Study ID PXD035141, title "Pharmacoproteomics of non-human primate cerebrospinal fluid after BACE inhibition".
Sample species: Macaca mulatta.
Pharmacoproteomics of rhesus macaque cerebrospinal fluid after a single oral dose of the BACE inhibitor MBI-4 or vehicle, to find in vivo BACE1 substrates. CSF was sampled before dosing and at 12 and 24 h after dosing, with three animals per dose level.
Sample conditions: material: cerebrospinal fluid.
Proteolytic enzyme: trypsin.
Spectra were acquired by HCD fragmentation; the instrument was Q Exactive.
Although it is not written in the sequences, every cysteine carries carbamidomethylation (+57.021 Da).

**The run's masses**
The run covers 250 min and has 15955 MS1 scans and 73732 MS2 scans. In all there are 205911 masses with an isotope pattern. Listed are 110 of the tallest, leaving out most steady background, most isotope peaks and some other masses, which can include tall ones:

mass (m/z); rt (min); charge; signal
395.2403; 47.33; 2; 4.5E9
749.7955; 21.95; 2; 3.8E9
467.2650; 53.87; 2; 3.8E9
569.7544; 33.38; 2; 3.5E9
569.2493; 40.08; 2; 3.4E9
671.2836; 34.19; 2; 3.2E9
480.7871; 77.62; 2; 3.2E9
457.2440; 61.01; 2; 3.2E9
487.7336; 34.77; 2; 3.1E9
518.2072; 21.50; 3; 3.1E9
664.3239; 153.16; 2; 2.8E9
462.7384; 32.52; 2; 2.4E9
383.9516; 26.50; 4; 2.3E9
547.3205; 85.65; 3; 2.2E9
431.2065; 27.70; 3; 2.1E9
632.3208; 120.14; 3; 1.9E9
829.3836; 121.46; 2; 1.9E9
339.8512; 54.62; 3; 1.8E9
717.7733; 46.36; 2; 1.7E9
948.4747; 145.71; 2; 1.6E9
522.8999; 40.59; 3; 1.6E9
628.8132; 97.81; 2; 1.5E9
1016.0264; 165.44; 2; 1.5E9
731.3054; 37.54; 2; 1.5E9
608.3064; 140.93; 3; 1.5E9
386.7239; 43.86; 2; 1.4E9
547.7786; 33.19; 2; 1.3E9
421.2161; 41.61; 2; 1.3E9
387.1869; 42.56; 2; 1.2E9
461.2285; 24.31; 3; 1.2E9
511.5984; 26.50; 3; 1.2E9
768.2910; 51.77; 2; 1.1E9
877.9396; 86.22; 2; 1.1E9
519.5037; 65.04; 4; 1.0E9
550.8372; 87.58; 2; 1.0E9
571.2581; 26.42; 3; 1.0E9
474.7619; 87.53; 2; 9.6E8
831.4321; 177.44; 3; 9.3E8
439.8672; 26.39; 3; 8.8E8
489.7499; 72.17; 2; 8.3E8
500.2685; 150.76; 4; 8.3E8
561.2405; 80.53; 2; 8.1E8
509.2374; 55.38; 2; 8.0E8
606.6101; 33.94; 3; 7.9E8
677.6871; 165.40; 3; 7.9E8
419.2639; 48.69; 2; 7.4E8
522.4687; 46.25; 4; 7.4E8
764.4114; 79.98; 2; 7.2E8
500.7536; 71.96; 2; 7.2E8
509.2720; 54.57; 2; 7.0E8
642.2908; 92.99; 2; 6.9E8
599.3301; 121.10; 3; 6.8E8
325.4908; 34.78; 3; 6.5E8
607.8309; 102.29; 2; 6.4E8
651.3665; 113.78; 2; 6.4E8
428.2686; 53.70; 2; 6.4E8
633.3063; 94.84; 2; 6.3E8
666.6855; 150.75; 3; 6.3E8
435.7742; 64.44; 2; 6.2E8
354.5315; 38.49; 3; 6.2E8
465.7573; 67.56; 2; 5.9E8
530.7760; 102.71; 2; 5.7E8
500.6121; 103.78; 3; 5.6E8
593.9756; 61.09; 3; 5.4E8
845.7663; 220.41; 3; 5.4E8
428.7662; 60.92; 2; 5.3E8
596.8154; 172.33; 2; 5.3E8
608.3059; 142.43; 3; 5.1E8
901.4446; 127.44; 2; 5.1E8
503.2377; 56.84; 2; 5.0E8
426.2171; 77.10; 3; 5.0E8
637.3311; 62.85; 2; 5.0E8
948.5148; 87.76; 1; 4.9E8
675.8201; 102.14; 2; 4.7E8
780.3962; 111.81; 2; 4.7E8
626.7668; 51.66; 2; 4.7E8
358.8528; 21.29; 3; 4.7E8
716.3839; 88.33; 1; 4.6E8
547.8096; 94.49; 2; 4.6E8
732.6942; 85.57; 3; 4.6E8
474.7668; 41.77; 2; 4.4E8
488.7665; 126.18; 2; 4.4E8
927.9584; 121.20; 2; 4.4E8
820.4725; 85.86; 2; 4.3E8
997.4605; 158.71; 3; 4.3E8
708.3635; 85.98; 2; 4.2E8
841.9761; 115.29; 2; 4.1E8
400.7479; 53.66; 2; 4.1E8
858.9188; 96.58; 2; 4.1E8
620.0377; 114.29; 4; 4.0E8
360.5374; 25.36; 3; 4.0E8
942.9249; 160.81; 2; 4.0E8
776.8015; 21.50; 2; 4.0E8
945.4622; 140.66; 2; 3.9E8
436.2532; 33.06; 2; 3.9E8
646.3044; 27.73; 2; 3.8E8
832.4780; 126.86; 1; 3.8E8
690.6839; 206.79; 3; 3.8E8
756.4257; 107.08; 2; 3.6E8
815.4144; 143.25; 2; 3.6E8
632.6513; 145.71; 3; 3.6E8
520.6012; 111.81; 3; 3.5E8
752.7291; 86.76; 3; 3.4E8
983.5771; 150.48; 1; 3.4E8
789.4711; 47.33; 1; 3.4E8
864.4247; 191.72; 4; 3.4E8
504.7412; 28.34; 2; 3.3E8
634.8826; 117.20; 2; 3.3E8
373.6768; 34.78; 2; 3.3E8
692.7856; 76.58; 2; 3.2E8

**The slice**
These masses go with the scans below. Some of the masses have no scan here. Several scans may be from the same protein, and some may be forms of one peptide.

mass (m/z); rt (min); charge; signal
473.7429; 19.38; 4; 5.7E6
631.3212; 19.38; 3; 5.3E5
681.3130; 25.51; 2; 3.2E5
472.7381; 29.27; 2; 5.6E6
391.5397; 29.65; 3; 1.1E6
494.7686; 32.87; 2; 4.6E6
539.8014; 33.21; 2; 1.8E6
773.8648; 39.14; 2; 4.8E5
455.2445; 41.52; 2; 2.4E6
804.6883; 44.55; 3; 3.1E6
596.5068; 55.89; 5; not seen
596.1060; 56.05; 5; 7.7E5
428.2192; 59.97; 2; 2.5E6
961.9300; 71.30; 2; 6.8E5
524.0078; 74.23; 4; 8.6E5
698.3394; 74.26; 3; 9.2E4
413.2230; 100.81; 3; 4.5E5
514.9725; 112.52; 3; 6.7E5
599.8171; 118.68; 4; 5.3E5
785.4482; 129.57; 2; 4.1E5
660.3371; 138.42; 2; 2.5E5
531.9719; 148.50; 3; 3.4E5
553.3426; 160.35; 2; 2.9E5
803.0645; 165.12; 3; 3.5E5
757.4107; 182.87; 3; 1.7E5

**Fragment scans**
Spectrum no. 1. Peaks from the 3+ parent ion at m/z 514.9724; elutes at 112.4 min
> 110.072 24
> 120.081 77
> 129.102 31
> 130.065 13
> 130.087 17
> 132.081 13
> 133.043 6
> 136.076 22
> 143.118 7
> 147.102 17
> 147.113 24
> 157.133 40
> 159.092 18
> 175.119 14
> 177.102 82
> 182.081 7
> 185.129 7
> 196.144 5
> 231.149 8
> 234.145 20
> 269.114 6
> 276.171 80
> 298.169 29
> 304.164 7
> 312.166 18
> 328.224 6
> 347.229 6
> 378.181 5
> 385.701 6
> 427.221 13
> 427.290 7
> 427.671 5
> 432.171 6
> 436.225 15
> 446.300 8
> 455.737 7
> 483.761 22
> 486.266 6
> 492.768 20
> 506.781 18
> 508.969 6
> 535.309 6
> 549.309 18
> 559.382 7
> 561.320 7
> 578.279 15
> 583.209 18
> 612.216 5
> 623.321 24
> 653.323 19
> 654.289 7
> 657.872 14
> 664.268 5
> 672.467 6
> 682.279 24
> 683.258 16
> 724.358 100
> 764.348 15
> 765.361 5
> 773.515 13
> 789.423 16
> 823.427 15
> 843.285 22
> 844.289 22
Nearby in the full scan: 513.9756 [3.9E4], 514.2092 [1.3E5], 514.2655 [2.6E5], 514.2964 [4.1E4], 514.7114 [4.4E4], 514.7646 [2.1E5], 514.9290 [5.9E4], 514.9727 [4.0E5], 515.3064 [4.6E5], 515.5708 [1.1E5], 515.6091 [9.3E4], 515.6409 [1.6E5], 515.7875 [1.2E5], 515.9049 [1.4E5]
Proposed peptide: DRITHFTILVLSK (firm)
Peaks accounted for: 110.07 = immonium H, 120.08 = immonium F, 129.10 = y1-H2O, 130.09 = y1-NH3, 147.11 = y1, 234.15 = y2, 312.17 = b5++, 328.22 = y6-NH3++, 347.23 = y3, 385.70 = b6++, 427.22 = b7-H2O++, 427.29 = internal-TILV, 436.23 = b7++, 446.30 = y4, 483.76 = b8-H2O++, 486.27 = b4, 492.77 = b8++, 508.97 = precursor-H2O+++, 549.31 = b9++, 559.38 = y5, 623.32 = b5, 672.47 = y6, 773.52 = y7

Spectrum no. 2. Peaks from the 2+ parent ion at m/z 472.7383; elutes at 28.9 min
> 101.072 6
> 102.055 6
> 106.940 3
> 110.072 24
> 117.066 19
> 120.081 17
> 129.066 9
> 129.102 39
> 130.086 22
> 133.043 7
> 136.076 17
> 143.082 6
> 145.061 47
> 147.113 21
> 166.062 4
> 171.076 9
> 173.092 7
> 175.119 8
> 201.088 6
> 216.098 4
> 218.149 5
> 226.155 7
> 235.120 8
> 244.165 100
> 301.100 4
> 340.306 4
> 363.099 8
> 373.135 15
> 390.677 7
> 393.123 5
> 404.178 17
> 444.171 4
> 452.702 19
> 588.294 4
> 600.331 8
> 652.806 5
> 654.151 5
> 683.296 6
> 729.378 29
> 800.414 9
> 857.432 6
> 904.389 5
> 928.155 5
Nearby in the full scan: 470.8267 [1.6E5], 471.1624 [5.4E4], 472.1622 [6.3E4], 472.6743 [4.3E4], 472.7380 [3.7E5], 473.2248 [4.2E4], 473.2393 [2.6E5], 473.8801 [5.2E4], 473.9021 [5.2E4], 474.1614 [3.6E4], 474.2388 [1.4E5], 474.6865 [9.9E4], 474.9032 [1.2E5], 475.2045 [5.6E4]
Proposed peptide: SGAEDQIPK (firm)
Peaks accounted for: 101.07 = immonium Q, 102.06 = immonium E, 117.07 = a2, 129.07 = internal-GA, 129.10 = y1-H2O, 130.09 = y1-NH3, 145.06 = b2, 147.11 = y1, 173.09 = internal-AE-CO, 201.09 = internal-AE, 216.10 = b3, 226.16 = y2-H2O, 244.17 = y2, 373.14 = internal-EDQ, 444.17 = internal-AEDQ, 600.33 = y5, 683.30 = b7-H2O, 729.38 = y6, 800.41 = y7, 857.43 = y8

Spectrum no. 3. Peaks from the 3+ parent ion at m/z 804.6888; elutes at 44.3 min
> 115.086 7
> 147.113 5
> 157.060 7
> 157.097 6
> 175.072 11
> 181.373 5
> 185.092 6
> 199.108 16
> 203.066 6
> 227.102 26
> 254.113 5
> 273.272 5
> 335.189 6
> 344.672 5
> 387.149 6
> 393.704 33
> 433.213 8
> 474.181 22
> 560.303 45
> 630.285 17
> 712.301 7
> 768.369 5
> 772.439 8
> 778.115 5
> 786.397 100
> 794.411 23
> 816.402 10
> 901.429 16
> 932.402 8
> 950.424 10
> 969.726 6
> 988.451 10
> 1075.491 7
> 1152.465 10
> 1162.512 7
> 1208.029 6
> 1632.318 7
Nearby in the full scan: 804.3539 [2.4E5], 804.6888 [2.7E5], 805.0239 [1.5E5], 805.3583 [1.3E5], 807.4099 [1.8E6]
Proposed peptide: SDPEPHTSVDSPSSSDPEPQTSK as its M+1 isotope (firm)
Peaks accounted for: 147.11 = y1, 157.10 = internal-SP-CO, 175.07 = a2, 185.09 = internal-SP, 199.11 = internal-PE-CO, 203.07 = b2, 227.10 = internal-PE, 335.19 = y3, 387.15 = internal-DSPS, 393.70 = y7++, 474.18 = internal-PSSSD, 560.30 = y5, 630.29 = y12++, 712.30 = b14++, 786.40 = y7, 901.43 = y8, 932.40 = b9-H2O, 950.42 = b9, 988.45 = y9, 1075.49 = y10, 1152.47 = b11, 1162.51 = y11

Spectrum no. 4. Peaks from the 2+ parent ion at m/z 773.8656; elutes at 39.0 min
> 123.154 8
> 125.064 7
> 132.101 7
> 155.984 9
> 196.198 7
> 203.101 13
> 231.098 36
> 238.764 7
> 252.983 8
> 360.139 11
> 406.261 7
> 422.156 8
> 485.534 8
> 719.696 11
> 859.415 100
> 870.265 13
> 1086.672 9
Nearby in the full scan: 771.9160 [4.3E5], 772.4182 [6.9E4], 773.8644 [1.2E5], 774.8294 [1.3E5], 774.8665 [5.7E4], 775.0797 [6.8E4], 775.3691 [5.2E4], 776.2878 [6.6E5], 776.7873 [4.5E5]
Proposed peptide: TEESLQPEEQASAK (tentative)
Peaks accounted for: 203.10 = a2, 231.10 = b2, 360.14 = b3, 859.42 = y8

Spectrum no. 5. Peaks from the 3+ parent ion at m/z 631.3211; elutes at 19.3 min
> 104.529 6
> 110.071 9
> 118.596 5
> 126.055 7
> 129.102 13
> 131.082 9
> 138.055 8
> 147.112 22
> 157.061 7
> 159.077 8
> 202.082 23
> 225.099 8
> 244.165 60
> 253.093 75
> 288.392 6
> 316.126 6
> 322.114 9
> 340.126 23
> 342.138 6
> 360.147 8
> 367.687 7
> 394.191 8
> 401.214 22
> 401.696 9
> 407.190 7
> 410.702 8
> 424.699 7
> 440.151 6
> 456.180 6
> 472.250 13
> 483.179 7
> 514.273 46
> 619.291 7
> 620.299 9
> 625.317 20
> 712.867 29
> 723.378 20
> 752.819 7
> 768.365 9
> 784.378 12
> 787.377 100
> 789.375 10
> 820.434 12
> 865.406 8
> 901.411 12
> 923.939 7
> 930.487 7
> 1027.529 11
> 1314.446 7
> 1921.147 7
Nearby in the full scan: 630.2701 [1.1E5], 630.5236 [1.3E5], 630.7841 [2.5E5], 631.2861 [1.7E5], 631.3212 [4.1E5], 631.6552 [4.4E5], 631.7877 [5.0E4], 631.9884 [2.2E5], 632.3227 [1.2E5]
Proposed peptide: DHSKPVSNPSDNKELPK (firm)
Peaks accounted for: 110.07 = immonium H, 129.10 = y1-H2O, 147.11 = y1, 202.08 = internal-SN, 225.10 = a2, 244.17 = y2, 253.09 = b2, 322.11 = b3-H2O, 340.13 = b3, 424.70 = b8-NH3++, 514.27 = y9++, 625.32 = precursor-H2O+++, 712.87 = y13++, 768.37 = b14++, 820.43 = y15++, 865.41 = b8, 930.49 = y8, 1027.53 = y9

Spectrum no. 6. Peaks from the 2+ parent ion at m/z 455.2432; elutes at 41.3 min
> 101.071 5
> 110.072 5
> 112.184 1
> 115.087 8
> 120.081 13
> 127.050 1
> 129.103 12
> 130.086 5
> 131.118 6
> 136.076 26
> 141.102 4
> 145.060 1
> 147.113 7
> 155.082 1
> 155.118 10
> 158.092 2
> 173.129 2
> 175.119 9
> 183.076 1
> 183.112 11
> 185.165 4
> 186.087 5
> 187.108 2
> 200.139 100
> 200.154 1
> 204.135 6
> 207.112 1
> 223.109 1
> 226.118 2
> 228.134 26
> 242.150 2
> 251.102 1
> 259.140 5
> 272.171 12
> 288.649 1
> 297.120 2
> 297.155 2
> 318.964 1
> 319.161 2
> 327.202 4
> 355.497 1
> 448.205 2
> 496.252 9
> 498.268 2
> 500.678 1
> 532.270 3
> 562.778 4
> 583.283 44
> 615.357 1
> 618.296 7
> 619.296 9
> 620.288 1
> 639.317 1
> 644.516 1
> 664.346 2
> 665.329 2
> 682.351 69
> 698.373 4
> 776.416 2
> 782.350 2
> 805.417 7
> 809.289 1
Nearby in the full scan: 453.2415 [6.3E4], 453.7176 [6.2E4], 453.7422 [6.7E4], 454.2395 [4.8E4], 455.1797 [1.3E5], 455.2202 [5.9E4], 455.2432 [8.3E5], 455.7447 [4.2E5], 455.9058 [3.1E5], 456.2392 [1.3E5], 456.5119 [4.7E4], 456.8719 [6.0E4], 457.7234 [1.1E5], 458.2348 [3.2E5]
Proposed peptide: NIVSGYTR (good)
Peaks accounted for: 127.05 = internal-SG-H2O, 136.08 = immonium Y, 145.06 = internal-SG, 158.09 = y1-NH3, 175.12 = y1, 187.11 = internal-VS, 200.14 = a2, 228.13 = b2, 259.14 = y2-NH3, 327.20 = b3, 496.25 = y4, 583.28 = y5, 664.35 = y6-H2O, 665.33 = y6-NH3, 682.35 = y6

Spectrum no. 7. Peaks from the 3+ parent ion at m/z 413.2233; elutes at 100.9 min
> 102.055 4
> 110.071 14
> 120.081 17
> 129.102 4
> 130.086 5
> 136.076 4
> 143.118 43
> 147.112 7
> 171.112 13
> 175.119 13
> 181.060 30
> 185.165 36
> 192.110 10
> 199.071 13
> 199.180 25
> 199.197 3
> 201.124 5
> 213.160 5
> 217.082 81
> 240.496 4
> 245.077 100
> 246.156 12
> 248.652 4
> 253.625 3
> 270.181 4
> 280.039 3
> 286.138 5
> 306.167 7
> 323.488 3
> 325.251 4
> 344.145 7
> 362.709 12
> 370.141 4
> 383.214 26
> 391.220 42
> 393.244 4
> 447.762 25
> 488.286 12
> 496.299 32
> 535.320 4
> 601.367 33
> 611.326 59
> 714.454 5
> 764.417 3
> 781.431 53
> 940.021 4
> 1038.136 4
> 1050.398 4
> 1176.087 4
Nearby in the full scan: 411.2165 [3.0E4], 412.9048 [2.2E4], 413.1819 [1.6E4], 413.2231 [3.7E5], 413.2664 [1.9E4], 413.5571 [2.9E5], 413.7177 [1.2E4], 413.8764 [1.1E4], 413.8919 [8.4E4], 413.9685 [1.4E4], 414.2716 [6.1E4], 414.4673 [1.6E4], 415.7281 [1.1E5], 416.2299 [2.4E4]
Proposed peptide: DEVLGIDIHAR (firm)
Peaks accounted for: 102.06 = immonium E, 110.07 = immonium H, 143.12 = internal-LG-CO, 171.11 = internal-LG, 175.12 = y1, 185.17 = internal-VL-CO, 192.11 = y3++, 213.16 = internal-VL, 217.08 = a2, 245.08 = b2, 246.16 = y2, 248.65 = y4++, 270.18 = internal-VLG, 286.14 = internal-GID, 306.17 = y5++, 344.15 = b3, 362.71 = y6++, 383.21 = y3, 391.22 = y7++, 447.76 = y8++, 488.29 = y9-H2O++, 496.30 = y4, 611.33 = y5, 781.43 = y7

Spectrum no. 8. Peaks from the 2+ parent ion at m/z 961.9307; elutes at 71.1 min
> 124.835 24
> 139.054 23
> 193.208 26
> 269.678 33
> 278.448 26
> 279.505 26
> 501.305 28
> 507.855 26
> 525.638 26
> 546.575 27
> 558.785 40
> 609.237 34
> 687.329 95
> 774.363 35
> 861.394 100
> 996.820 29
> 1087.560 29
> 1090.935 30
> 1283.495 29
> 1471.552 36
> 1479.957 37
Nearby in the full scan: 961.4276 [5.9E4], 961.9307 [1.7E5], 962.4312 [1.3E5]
Proposed peptide: TESGEDTDLISSPQEEGK as its M+1 isotope (tentative)
Peaks accounted for: 687.33 = y6, 774.36 = y7, 861.39 = y8, 1087.56 = y10

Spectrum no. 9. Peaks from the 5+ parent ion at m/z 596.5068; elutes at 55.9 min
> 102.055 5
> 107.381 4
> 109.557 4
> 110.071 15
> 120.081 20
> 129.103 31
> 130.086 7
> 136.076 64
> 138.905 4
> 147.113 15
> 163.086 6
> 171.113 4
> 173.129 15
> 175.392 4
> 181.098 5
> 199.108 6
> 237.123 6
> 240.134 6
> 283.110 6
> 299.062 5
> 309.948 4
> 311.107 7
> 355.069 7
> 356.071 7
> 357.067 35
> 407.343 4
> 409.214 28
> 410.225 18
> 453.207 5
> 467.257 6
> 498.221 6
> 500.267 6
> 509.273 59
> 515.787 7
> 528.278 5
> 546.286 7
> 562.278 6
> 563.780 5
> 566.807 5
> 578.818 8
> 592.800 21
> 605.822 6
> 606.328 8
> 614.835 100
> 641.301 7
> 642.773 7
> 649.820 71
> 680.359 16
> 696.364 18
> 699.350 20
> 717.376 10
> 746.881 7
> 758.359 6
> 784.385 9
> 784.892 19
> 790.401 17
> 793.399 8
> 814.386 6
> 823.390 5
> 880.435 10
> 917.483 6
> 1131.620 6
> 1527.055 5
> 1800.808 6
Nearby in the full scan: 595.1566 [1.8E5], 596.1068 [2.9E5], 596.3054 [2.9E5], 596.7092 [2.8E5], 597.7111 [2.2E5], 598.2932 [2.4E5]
Proposed peptide: KEEAGVRPSTENVSTYPTLSQRPGGSTK as its M+2 isotope (good)
Peaks accounted for: 102.06 = immonium E, 129.10 = y1-H2O, 130.09 = y1-NH3, 136.08 = immonium Y, 147.11 = y1, 171.11 = internal-PT-CO, 181.10 = internal-PT-H2O, 199.11 = internal-PT, 240.13 = b2-H2O, 410.23 = y12+++, 498.22 = b5-NH3, 515.79 = y10++, 528.28 = b10++, 546.29 = y6, 592.80 = b11++, 605.82 = y12-H2O++, 606.33 = y12-NH3++, 614.84 = y12++, 641.30 = b12-NH3++, 649.82 = b12++, 696.36 = y13++, 699.35 = b13++, 746.88 = y14++, 784.39 = b15-H2O++, 784.89 = b15-NH3++, 790.40 = y15++, 793.40 = b15++, 917.48 = y9, 1131.62 = y11

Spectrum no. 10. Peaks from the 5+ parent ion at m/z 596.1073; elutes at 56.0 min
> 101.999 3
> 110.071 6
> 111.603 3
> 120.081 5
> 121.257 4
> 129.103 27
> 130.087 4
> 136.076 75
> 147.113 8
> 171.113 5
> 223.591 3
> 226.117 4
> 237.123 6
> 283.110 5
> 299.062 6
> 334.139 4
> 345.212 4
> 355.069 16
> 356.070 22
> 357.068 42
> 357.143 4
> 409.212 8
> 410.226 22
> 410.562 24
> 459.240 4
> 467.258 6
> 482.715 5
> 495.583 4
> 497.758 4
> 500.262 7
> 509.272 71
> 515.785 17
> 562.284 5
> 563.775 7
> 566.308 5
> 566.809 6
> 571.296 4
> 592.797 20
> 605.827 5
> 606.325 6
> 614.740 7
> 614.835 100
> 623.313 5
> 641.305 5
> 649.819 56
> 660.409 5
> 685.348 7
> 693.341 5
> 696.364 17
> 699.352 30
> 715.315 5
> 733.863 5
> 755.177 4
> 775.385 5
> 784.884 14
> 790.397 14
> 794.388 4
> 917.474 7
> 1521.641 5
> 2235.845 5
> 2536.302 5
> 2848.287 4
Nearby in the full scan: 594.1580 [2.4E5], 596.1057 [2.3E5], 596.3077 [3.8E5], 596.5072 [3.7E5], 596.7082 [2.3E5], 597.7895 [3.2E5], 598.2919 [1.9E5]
Proposed peptide: KEEAGVRPSTENVSTYPTLSQRPGGSTK (good)
Peaks accounted for: 129.10 = y1-H2O, 130.09 = y1-NH3, 136.08 = immonium Y, 147.11 = y1, 410.23 = y12+++, 410.56 = y12+++ 13C, 459.24 = y9++, 495.58 = b14+++, 515.79 = y10++, 566.31 = y11++, 566.81 = y11++ 13C, 592.80 = b11++, 605.83 = y12-H2O++, 606.33 = y12-NH3++, 614.84 = y12++, 641.31 = b12-NH3++, 649.82 = b12++, 696.36 = y13++, 699.35 = b13++, 733.86 = b14-H2O++, 784.88 = b15-NH3++, 917.47 = y9

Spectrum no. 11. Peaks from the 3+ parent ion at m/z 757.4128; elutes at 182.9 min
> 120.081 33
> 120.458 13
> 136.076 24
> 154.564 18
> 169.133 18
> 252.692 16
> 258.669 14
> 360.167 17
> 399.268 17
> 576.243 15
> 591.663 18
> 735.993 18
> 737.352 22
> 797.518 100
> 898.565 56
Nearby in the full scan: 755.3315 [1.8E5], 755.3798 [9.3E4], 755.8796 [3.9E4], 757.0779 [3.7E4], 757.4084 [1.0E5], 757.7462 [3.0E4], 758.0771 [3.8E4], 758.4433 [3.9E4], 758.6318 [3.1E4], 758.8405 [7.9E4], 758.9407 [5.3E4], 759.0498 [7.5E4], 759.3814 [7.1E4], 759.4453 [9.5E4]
Proposed peptide: VPTGCPEQTLSSLTPVIILSR as its M+2 isotope (tentative)
Peaks accounted for: 169.13 = a2, 399.27 = y7++, 797.52 = y7, 898.57 = y8

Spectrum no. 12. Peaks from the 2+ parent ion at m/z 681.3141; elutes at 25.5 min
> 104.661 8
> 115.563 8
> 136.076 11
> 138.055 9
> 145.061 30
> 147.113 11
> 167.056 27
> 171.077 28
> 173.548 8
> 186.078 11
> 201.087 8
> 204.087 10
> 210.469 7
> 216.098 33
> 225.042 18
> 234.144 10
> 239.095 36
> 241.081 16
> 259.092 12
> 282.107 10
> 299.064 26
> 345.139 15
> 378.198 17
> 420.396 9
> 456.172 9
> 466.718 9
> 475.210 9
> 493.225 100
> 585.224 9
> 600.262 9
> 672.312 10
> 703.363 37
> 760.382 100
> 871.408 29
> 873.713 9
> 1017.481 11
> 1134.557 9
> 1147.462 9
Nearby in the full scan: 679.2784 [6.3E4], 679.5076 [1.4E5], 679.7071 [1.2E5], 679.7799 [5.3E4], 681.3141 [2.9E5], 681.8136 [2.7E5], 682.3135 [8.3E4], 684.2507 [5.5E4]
Proposed peptide: SGAEEQGPIDGSSK (firm)
Peaks accounted for: 145.06 = b2, 147.11 = y1, 201.09 = internal-AE, 216.10 = b3, 234.14 = y2, 241.08 = internal-EE-H2O, 259.09 = internal-EE, 345.14 = b4, 378.20 = y4, 456.17 = b5-H2O, 475.21 = y5-H2O, 493.23 = y5, 585.22 = b6-NH3, 672.31 = precursor-H2O++, 703.36 = y7, 760.38 = y8, 871.41 = y9-NH3, 1017.48 = y10

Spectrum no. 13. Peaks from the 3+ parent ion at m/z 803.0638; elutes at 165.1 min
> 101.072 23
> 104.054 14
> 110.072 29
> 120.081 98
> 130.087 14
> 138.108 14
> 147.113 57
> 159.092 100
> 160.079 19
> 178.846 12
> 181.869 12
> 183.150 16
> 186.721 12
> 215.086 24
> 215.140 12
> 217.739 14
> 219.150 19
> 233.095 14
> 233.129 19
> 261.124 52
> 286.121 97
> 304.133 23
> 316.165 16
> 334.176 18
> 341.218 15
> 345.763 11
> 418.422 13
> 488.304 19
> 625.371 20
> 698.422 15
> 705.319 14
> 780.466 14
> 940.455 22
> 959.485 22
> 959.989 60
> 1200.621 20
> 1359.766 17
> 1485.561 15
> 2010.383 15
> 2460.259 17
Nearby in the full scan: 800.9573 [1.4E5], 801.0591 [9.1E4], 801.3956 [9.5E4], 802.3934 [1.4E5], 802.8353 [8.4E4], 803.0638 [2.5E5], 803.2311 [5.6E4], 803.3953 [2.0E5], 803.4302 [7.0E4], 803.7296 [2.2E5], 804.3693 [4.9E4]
Proposed peptide: MTAWPYLTQDGSGNFLHIEVK (good)
Peaks accounted for: 101.07 = immonium Q, 104.05 = immonium M, 110.07 = immonium H, 120.08 = immonium F, 130.09 = y1-NH3, 147.11 = y1, 159.09 = immonium W, 215.09 = b2-H2O, 215.14 = internal-LT, 233.10 = b2, 233.13 = internal-PY-CO, 261.12 = internal-PY, 286.12 = b3-H2O, 304.13 = b3, 488.30 = y4, 625.37 = y5, 959.49 = y17++, 1200.62 = y11

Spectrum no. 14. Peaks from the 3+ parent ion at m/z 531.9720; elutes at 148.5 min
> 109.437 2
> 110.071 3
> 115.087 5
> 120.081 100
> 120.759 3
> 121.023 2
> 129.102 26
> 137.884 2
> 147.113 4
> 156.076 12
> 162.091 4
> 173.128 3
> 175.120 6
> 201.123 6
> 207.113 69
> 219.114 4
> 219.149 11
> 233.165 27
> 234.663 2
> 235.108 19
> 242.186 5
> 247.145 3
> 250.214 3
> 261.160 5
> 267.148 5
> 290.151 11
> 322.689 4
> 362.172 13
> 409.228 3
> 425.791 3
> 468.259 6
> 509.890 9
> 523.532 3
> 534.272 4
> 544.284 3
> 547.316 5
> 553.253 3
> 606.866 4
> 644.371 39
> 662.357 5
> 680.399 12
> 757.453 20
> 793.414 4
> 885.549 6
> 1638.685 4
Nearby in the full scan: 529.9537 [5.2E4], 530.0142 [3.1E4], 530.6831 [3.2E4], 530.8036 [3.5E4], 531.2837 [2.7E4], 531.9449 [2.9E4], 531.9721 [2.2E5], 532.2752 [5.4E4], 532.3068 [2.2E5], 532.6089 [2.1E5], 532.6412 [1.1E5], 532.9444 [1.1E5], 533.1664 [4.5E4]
Proposed peptide: SFFVDLKLPSSVVR (firm)
Peaks accounted for: 120.08 = immonium F, 175.12 = y1, 207.11 = a2, 219.15 = internal-FV-CO, 235.11 = b2, 242.19 = internal-LK, 247.15 = internal-FV, 322.69 = y6++, 362.17 = internal-FVD, 547.32 = y5, 606.87 = y11++, 644.37 = y6, 680.40 = y12++, 757.45 = y7, 885.55 = y8

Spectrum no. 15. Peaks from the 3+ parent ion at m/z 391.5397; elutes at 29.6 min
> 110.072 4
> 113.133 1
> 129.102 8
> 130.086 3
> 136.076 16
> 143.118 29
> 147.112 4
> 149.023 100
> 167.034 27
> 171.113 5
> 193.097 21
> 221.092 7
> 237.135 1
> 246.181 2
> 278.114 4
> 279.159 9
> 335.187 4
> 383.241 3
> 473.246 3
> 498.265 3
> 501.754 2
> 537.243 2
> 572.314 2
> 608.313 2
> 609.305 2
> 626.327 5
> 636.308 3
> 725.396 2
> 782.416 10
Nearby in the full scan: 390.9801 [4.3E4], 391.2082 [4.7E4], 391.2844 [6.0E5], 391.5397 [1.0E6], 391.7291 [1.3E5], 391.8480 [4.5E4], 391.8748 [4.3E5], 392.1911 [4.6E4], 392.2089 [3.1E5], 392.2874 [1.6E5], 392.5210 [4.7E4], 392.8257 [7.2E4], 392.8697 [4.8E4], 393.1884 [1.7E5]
Proposed peptide: AVGYGVQDHVK (firm)
Peaks accounted for: 110.07 = immonium H, 129.10 = y1-H2O, 130.09 = y1-NH3, 136.08 = immonium Y, 143.12 = a2, 147.11 = y1, 171.11 = b2, 246.18 = y2, 278.11 = internal-GYG, 383.24 = y3, 473.25 = y8++, 498.27 = y4, 501.75 = y9++, 608.31 = y5-H2O, 609.31 = y5-NH3, 626.33 = y5, 725.40 = y6, 782.42 = y7

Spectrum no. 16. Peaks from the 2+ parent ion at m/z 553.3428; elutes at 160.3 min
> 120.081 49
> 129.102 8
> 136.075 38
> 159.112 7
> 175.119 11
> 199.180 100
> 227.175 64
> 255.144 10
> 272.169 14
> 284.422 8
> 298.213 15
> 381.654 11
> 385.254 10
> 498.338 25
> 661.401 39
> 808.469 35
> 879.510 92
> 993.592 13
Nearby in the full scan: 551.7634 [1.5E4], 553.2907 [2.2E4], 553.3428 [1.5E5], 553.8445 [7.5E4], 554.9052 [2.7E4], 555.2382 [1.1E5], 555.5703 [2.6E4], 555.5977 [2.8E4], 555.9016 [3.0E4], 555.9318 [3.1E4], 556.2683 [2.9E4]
Proposed peptide: ILAFYLLPR (firm)
Peaks accounted for: 120.08 = immonium F, 136.08 = immonium Y, 175.12 = y1, 199.18 = a2, 227.18 = b2, 255.14 = y2-NH3, 272.17 = y2, 298.21 = b3, 385.25 = y3, 498.34 = y4, 661.40 = y5, 808.47 = y6, 879.51 = y7

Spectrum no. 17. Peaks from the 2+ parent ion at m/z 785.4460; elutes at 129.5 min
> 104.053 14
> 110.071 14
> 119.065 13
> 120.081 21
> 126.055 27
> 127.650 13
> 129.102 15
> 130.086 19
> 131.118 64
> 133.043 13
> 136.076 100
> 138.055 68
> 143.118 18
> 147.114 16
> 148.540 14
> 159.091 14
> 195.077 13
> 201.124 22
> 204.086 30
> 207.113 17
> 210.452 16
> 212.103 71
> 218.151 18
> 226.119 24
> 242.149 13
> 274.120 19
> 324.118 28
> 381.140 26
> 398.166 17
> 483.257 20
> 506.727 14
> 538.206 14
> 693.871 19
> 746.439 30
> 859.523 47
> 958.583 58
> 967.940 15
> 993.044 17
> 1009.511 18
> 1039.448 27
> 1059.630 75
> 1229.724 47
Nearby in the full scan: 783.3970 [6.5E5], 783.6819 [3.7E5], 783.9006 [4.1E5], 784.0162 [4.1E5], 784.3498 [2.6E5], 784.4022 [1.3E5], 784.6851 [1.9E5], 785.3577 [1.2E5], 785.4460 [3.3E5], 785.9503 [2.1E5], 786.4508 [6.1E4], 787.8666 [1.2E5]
Proposed peptide: NPEGITVISQSLIAK (firm)
Peaks accounted for: 129.10 = y1-H2O, 130.09 = y1-NH3, 147.11 = y1, 195.08 = b2-NH3, 201.12 = y2-NH3, 212.10 = b2, 218.15 = y2, 324.12 = b3-NH3, 381.14 = b4-NH3, 398.17 = b4, 746.44 = y7, 859.52 = y8, 958.58 = y9, 1059.63 = y10, 1229.72 = y12

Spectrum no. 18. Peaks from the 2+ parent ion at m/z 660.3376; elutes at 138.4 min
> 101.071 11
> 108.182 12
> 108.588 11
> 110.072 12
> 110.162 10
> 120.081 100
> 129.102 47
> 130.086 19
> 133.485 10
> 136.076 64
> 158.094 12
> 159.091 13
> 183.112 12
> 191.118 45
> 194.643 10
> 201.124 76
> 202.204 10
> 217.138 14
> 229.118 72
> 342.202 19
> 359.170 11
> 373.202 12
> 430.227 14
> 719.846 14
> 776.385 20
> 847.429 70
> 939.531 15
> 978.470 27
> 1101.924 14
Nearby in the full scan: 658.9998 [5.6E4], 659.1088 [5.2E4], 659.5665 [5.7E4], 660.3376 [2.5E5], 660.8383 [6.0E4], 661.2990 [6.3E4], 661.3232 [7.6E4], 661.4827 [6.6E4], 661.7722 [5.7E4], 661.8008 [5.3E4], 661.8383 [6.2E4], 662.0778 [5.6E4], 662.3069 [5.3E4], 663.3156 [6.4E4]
Proposed peptide: DILMAAFQGPEK (firm)
Peaks accounted for: 101.07 = immonium Q, 120.08 = immonium F, 129.10 = y1-H2O, 130.09 = y1-NH3, 201.12 = a2, 229.12 = b2, 342.20 = b3, 373.20 = y3, 430.23 = y4, 776.39 = y7, 847.43 = y8, 978.47 = y9

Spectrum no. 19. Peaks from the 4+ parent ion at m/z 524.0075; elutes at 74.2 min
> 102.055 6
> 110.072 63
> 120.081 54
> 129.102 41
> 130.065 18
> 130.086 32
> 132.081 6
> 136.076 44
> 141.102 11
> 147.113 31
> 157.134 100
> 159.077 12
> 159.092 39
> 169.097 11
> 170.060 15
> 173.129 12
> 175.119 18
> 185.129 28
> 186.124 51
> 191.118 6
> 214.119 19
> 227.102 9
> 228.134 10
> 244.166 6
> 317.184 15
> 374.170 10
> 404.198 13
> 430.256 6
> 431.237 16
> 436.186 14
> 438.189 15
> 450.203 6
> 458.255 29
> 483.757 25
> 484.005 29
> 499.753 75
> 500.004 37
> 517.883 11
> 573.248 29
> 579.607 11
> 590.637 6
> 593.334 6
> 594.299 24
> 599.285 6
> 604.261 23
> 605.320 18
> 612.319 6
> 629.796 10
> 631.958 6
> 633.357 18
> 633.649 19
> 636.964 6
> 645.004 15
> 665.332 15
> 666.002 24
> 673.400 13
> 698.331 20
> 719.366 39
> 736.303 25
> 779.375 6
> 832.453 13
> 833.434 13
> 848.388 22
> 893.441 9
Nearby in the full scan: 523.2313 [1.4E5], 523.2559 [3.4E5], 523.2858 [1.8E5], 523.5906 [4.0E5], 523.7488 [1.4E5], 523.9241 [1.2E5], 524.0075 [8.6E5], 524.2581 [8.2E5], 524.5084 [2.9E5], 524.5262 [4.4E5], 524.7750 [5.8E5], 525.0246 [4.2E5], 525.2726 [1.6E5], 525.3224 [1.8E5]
Proposed peptide: ALNVNWHIDHNNAYQQR (firm)
Peaks accounted for: 110.07 = immonium H, 136.08 = immonium Y, 157.13 = a2, 159.09 = immonium W, 175.12 = y1, 185.13 = b2, 431.24 = y3, 438.19 = internal-NWH, 573.25 = y9++, 594.30 = y4, 629.80 = y10++, 636.96 = y15+++, 665.33 = y5, 698.33 = y11++, 779.38 = y6, 848.39 = y13++

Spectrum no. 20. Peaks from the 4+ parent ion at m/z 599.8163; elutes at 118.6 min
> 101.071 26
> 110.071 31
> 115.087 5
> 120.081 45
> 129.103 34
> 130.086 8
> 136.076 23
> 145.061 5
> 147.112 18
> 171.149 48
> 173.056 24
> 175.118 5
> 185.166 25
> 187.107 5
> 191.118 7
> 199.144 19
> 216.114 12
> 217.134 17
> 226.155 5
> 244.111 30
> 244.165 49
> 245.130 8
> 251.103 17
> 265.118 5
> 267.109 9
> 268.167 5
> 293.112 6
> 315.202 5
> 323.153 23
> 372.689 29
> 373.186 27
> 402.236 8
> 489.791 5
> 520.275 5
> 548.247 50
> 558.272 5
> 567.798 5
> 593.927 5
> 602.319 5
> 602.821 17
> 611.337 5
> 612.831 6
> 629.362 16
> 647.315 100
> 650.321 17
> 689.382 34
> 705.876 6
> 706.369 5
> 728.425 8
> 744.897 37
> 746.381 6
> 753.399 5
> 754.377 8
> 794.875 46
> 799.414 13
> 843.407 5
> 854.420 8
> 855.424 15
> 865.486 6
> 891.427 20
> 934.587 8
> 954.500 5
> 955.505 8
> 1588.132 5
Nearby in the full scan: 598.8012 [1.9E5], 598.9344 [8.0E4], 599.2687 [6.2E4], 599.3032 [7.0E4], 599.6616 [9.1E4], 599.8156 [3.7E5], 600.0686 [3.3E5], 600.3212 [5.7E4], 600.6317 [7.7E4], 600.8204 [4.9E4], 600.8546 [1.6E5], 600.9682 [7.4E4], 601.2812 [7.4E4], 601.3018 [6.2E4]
Proposed peptide: FREDVPFQGVQDLHVQVSAPK (firm)
Peaks accounted for: 101.07 = immonium Q, 110.07 = immonium H, 120.08 = immonium F, 129.10 = y1-H2O, 130.09 = y1-NH3, 147.11 = y1, 187.11 = internal-VS, 217.13 = internal-PF-CO, 226.16 = y2-H2O, 244.17 = y2, 245.13 = internal-PF, 315.20 = y3, 372.69 = b6++, 373.19 = internal-PFQ, 402.24 = y4, 489.79 = y9++, 548.25 = b4, 602.32 = y11-H2O++, 602.82 = y11-NH3++, 611.34 = y11++, 629.36 = y6, 647.32 = b5, 689.38 = y13++, 728.43 = y7, 744.90 = y14-NH3++, 753.40 = y14++, 799.41 = precursor+++, 865.49 = y8, 891.43 = b7

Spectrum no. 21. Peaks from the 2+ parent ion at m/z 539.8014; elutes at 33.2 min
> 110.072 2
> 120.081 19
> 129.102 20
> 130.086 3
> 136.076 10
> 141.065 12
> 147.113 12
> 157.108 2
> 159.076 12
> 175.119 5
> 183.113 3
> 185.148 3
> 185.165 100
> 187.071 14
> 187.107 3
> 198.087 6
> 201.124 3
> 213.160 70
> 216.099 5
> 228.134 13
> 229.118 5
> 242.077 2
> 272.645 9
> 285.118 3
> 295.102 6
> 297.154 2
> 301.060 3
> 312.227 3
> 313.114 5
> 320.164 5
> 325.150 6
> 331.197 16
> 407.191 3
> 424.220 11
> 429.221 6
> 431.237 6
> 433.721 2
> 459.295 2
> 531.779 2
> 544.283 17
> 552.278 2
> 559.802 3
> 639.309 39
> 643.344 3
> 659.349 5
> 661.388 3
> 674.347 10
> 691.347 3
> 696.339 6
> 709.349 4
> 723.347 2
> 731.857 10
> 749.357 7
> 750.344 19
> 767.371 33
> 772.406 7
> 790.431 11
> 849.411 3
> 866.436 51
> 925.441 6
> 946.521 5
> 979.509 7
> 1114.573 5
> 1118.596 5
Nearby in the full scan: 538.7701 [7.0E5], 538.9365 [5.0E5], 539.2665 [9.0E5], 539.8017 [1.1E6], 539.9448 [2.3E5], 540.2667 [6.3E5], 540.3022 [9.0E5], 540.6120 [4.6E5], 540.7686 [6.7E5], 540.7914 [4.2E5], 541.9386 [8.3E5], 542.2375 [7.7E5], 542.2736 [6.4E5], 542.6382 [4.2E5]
Proposed peptide: VLVQSQNYK (good)
Peaks accounted for: 129.10 = y1-H2O, 130.09 = y1-NH3, 136.08 = immonium Y, 147.11 = y1, 185.17 = a2, 198.09 = internal-QS-H2O, 213.16 = b2, 216.10 = internal-QS, 228.13 = internal-VQ, 312.23 = b3, 320.16 = y5++, 407.19 = y3-NH3, 424.22 = y3, 433.72 = y7++, 552.28 = y4, 639.31 = y5, 749.36 = y6-H2O, 750.34 = y6-NH3, 767.37 = y6, 849.41 = y7-NH3, 866.44 = y7, 979.51 = y8

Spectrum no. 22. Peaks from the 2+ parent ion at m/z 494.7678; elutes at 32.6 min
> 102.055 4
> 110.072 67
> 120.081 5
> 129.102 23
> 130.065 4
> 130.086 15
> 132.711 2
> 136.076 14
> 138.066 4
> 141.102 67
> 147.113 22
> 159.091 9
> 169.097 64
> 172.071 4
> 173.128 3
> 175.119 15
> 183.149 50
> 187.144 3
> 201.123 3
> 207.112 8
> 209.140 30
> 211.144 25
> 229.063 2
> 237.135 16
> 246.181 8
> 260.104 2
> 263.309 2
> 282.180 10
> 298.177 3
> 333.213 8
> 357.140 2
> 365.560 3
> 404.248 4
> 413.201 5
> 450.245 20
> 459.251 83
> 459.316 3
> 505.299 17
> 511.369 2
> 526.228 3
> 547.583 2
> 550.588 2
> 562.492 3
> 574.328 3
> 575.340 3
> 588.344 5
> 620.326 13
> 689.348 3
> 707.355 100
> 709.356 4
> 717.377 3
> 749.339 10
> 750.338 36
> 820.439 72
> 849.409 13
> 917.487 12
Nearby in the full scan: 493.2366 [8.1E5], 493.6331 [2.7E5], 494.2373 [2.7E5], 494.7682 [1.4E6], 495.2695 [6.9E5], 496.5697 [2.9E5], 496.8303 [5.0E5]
Proposed peptide: APLSDTASVK (firm)
Peaks accounted for: 129.10 = y1-H2O, 130.09 = y1-NH3, 141.10 = a2, 147.11 = y1, 169.10 = b2, 173.13 = internal-LS-CO, 183.15 = internal-PL-CO, 201.12 = internal-LS, 211.14 = internal-PL, 246.18 = y2, 282.18 = b3, 298.18 = internal-PLS, 333.21 = y3, 404.25 = y4, 413.20 = internal-PLSD, 450.25 = y9-H2O++, 459.25 = y9++, 505.30 = y5, 620.33 = y6, 689.35 = y7-H2O, 707.36 = y7, 820.44 = y8, 917.49 = y9

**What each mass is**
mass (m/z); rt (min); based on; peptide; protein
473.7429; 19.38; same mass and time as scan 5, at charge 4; DHSKPVSNPSDNKELPK; TGOLN2
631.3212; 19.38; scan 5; DHSKPVSNPSDNKELPK; TGOLN2
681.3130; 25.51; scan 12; SGAEEQGPIDGSSK; TGOLN2
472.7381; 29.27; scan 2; SGAEDQIPK; TGOLN2
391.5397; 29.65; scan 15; AVGYGVQDHVK; Complement C3 (A0A5F7ZKP5)
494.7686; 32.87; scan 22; APLSDTASVK; TGOLN2
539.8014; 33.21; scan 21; VLVQSQNYK; Complement C3 (A0A5F7ZKP5)
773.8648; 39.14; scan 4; TEESLQPEEQASAK (uncertain); Complement C3 (A0A5F7ZKP5), if the peptide is right
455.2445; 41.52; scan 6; NIVSGYTR; Complement C3 (A0A5F7ZKP5)
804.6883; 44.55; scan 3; SDPEPHTSVDSPSSSDPEPQTSK as its M+1 isotope; TGOLN2
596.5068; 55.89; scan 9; KEEAGVRPSTENVSTYPTLSQRPGGSTK as its M+2 isotope; TGOLN2
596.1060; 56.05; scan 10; KEEAGVRPSTENVSTYPTLSQRPGGSTK; TGOLN2
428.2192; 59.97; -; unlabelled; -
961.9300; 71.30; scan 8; TESGEDTDLISSPQEEGK as its M+1 isotope (uncertain); TGOLN2, if the peptide is right
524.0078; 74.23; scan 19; ALNVNWHIDHNNAYQQR; Complement C3 (A0A5F7ZKP5)
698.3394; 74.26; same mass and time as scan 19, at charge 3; ALNVNWHIDHNNAYQQR; Complement C3 (A0A5F7ZKP5)
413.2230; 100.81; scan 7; DEVLGIDIHAR; Complement C3 (A0A5F7ZKP5)
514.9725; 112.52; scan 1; DRITHFTILVLSK; Complement C3 (A0A5F7ZKP5)
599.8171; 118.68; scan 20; FREDVPFQGVQDLHVQVSAPK; Complement C3 (A0A5F7ZKP5)
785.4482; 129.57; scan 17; NPEGITVISQSLIAK; Complement C3 (A0A5F7ZKP5)
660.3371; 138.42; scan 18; DILMAAFQGPEK; Complement C3 (A0A5F7ZKP5)
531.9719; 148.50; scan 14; SFFVDLKLPSSVVR; Complement C3 (A0A5F7ZKP5)
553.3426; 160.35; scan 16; ILAFYLLPR; Complement C3 (A0A5F7ZKP5)
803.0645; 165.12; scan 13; MTAWPYLTQDGSGNFLHIEVK; Complement C3 (A0A5F7ZKP5)
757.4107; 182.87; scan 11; VPTGCPEQTLSSLTPVIILSR as its M+2 isotope (uncertain); Complement C3 (A0A5F7ZKP5), if the peptide is right

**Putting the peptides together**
- Scans 1, 6, 7, 13, 14, 15, 16, 17, 18, 19, 20 and 21: 12 peptides of Complement C3 (LOC714514, A0A5F7ZKP5). These scans cover residues 265-279, 341-351, 398-409, 478-486, 528-548, 573-585, 619-627, 921-934, 1006-1016, 1133-1140, 1369-1389 and 1391-1407 of its 1786 residues. Scans 4 and 11 may belong here too.
- Scans 2, 3, 5, 9, 10, 12 and 22: 6 peptides of Trans-golgi network protein 2 (TGOLN2, A0A1D5QHS8). These scans cover residues 18-78, 176-184, 204-217 and 241-257 of its 451 residues. Scan 8 may belong here too.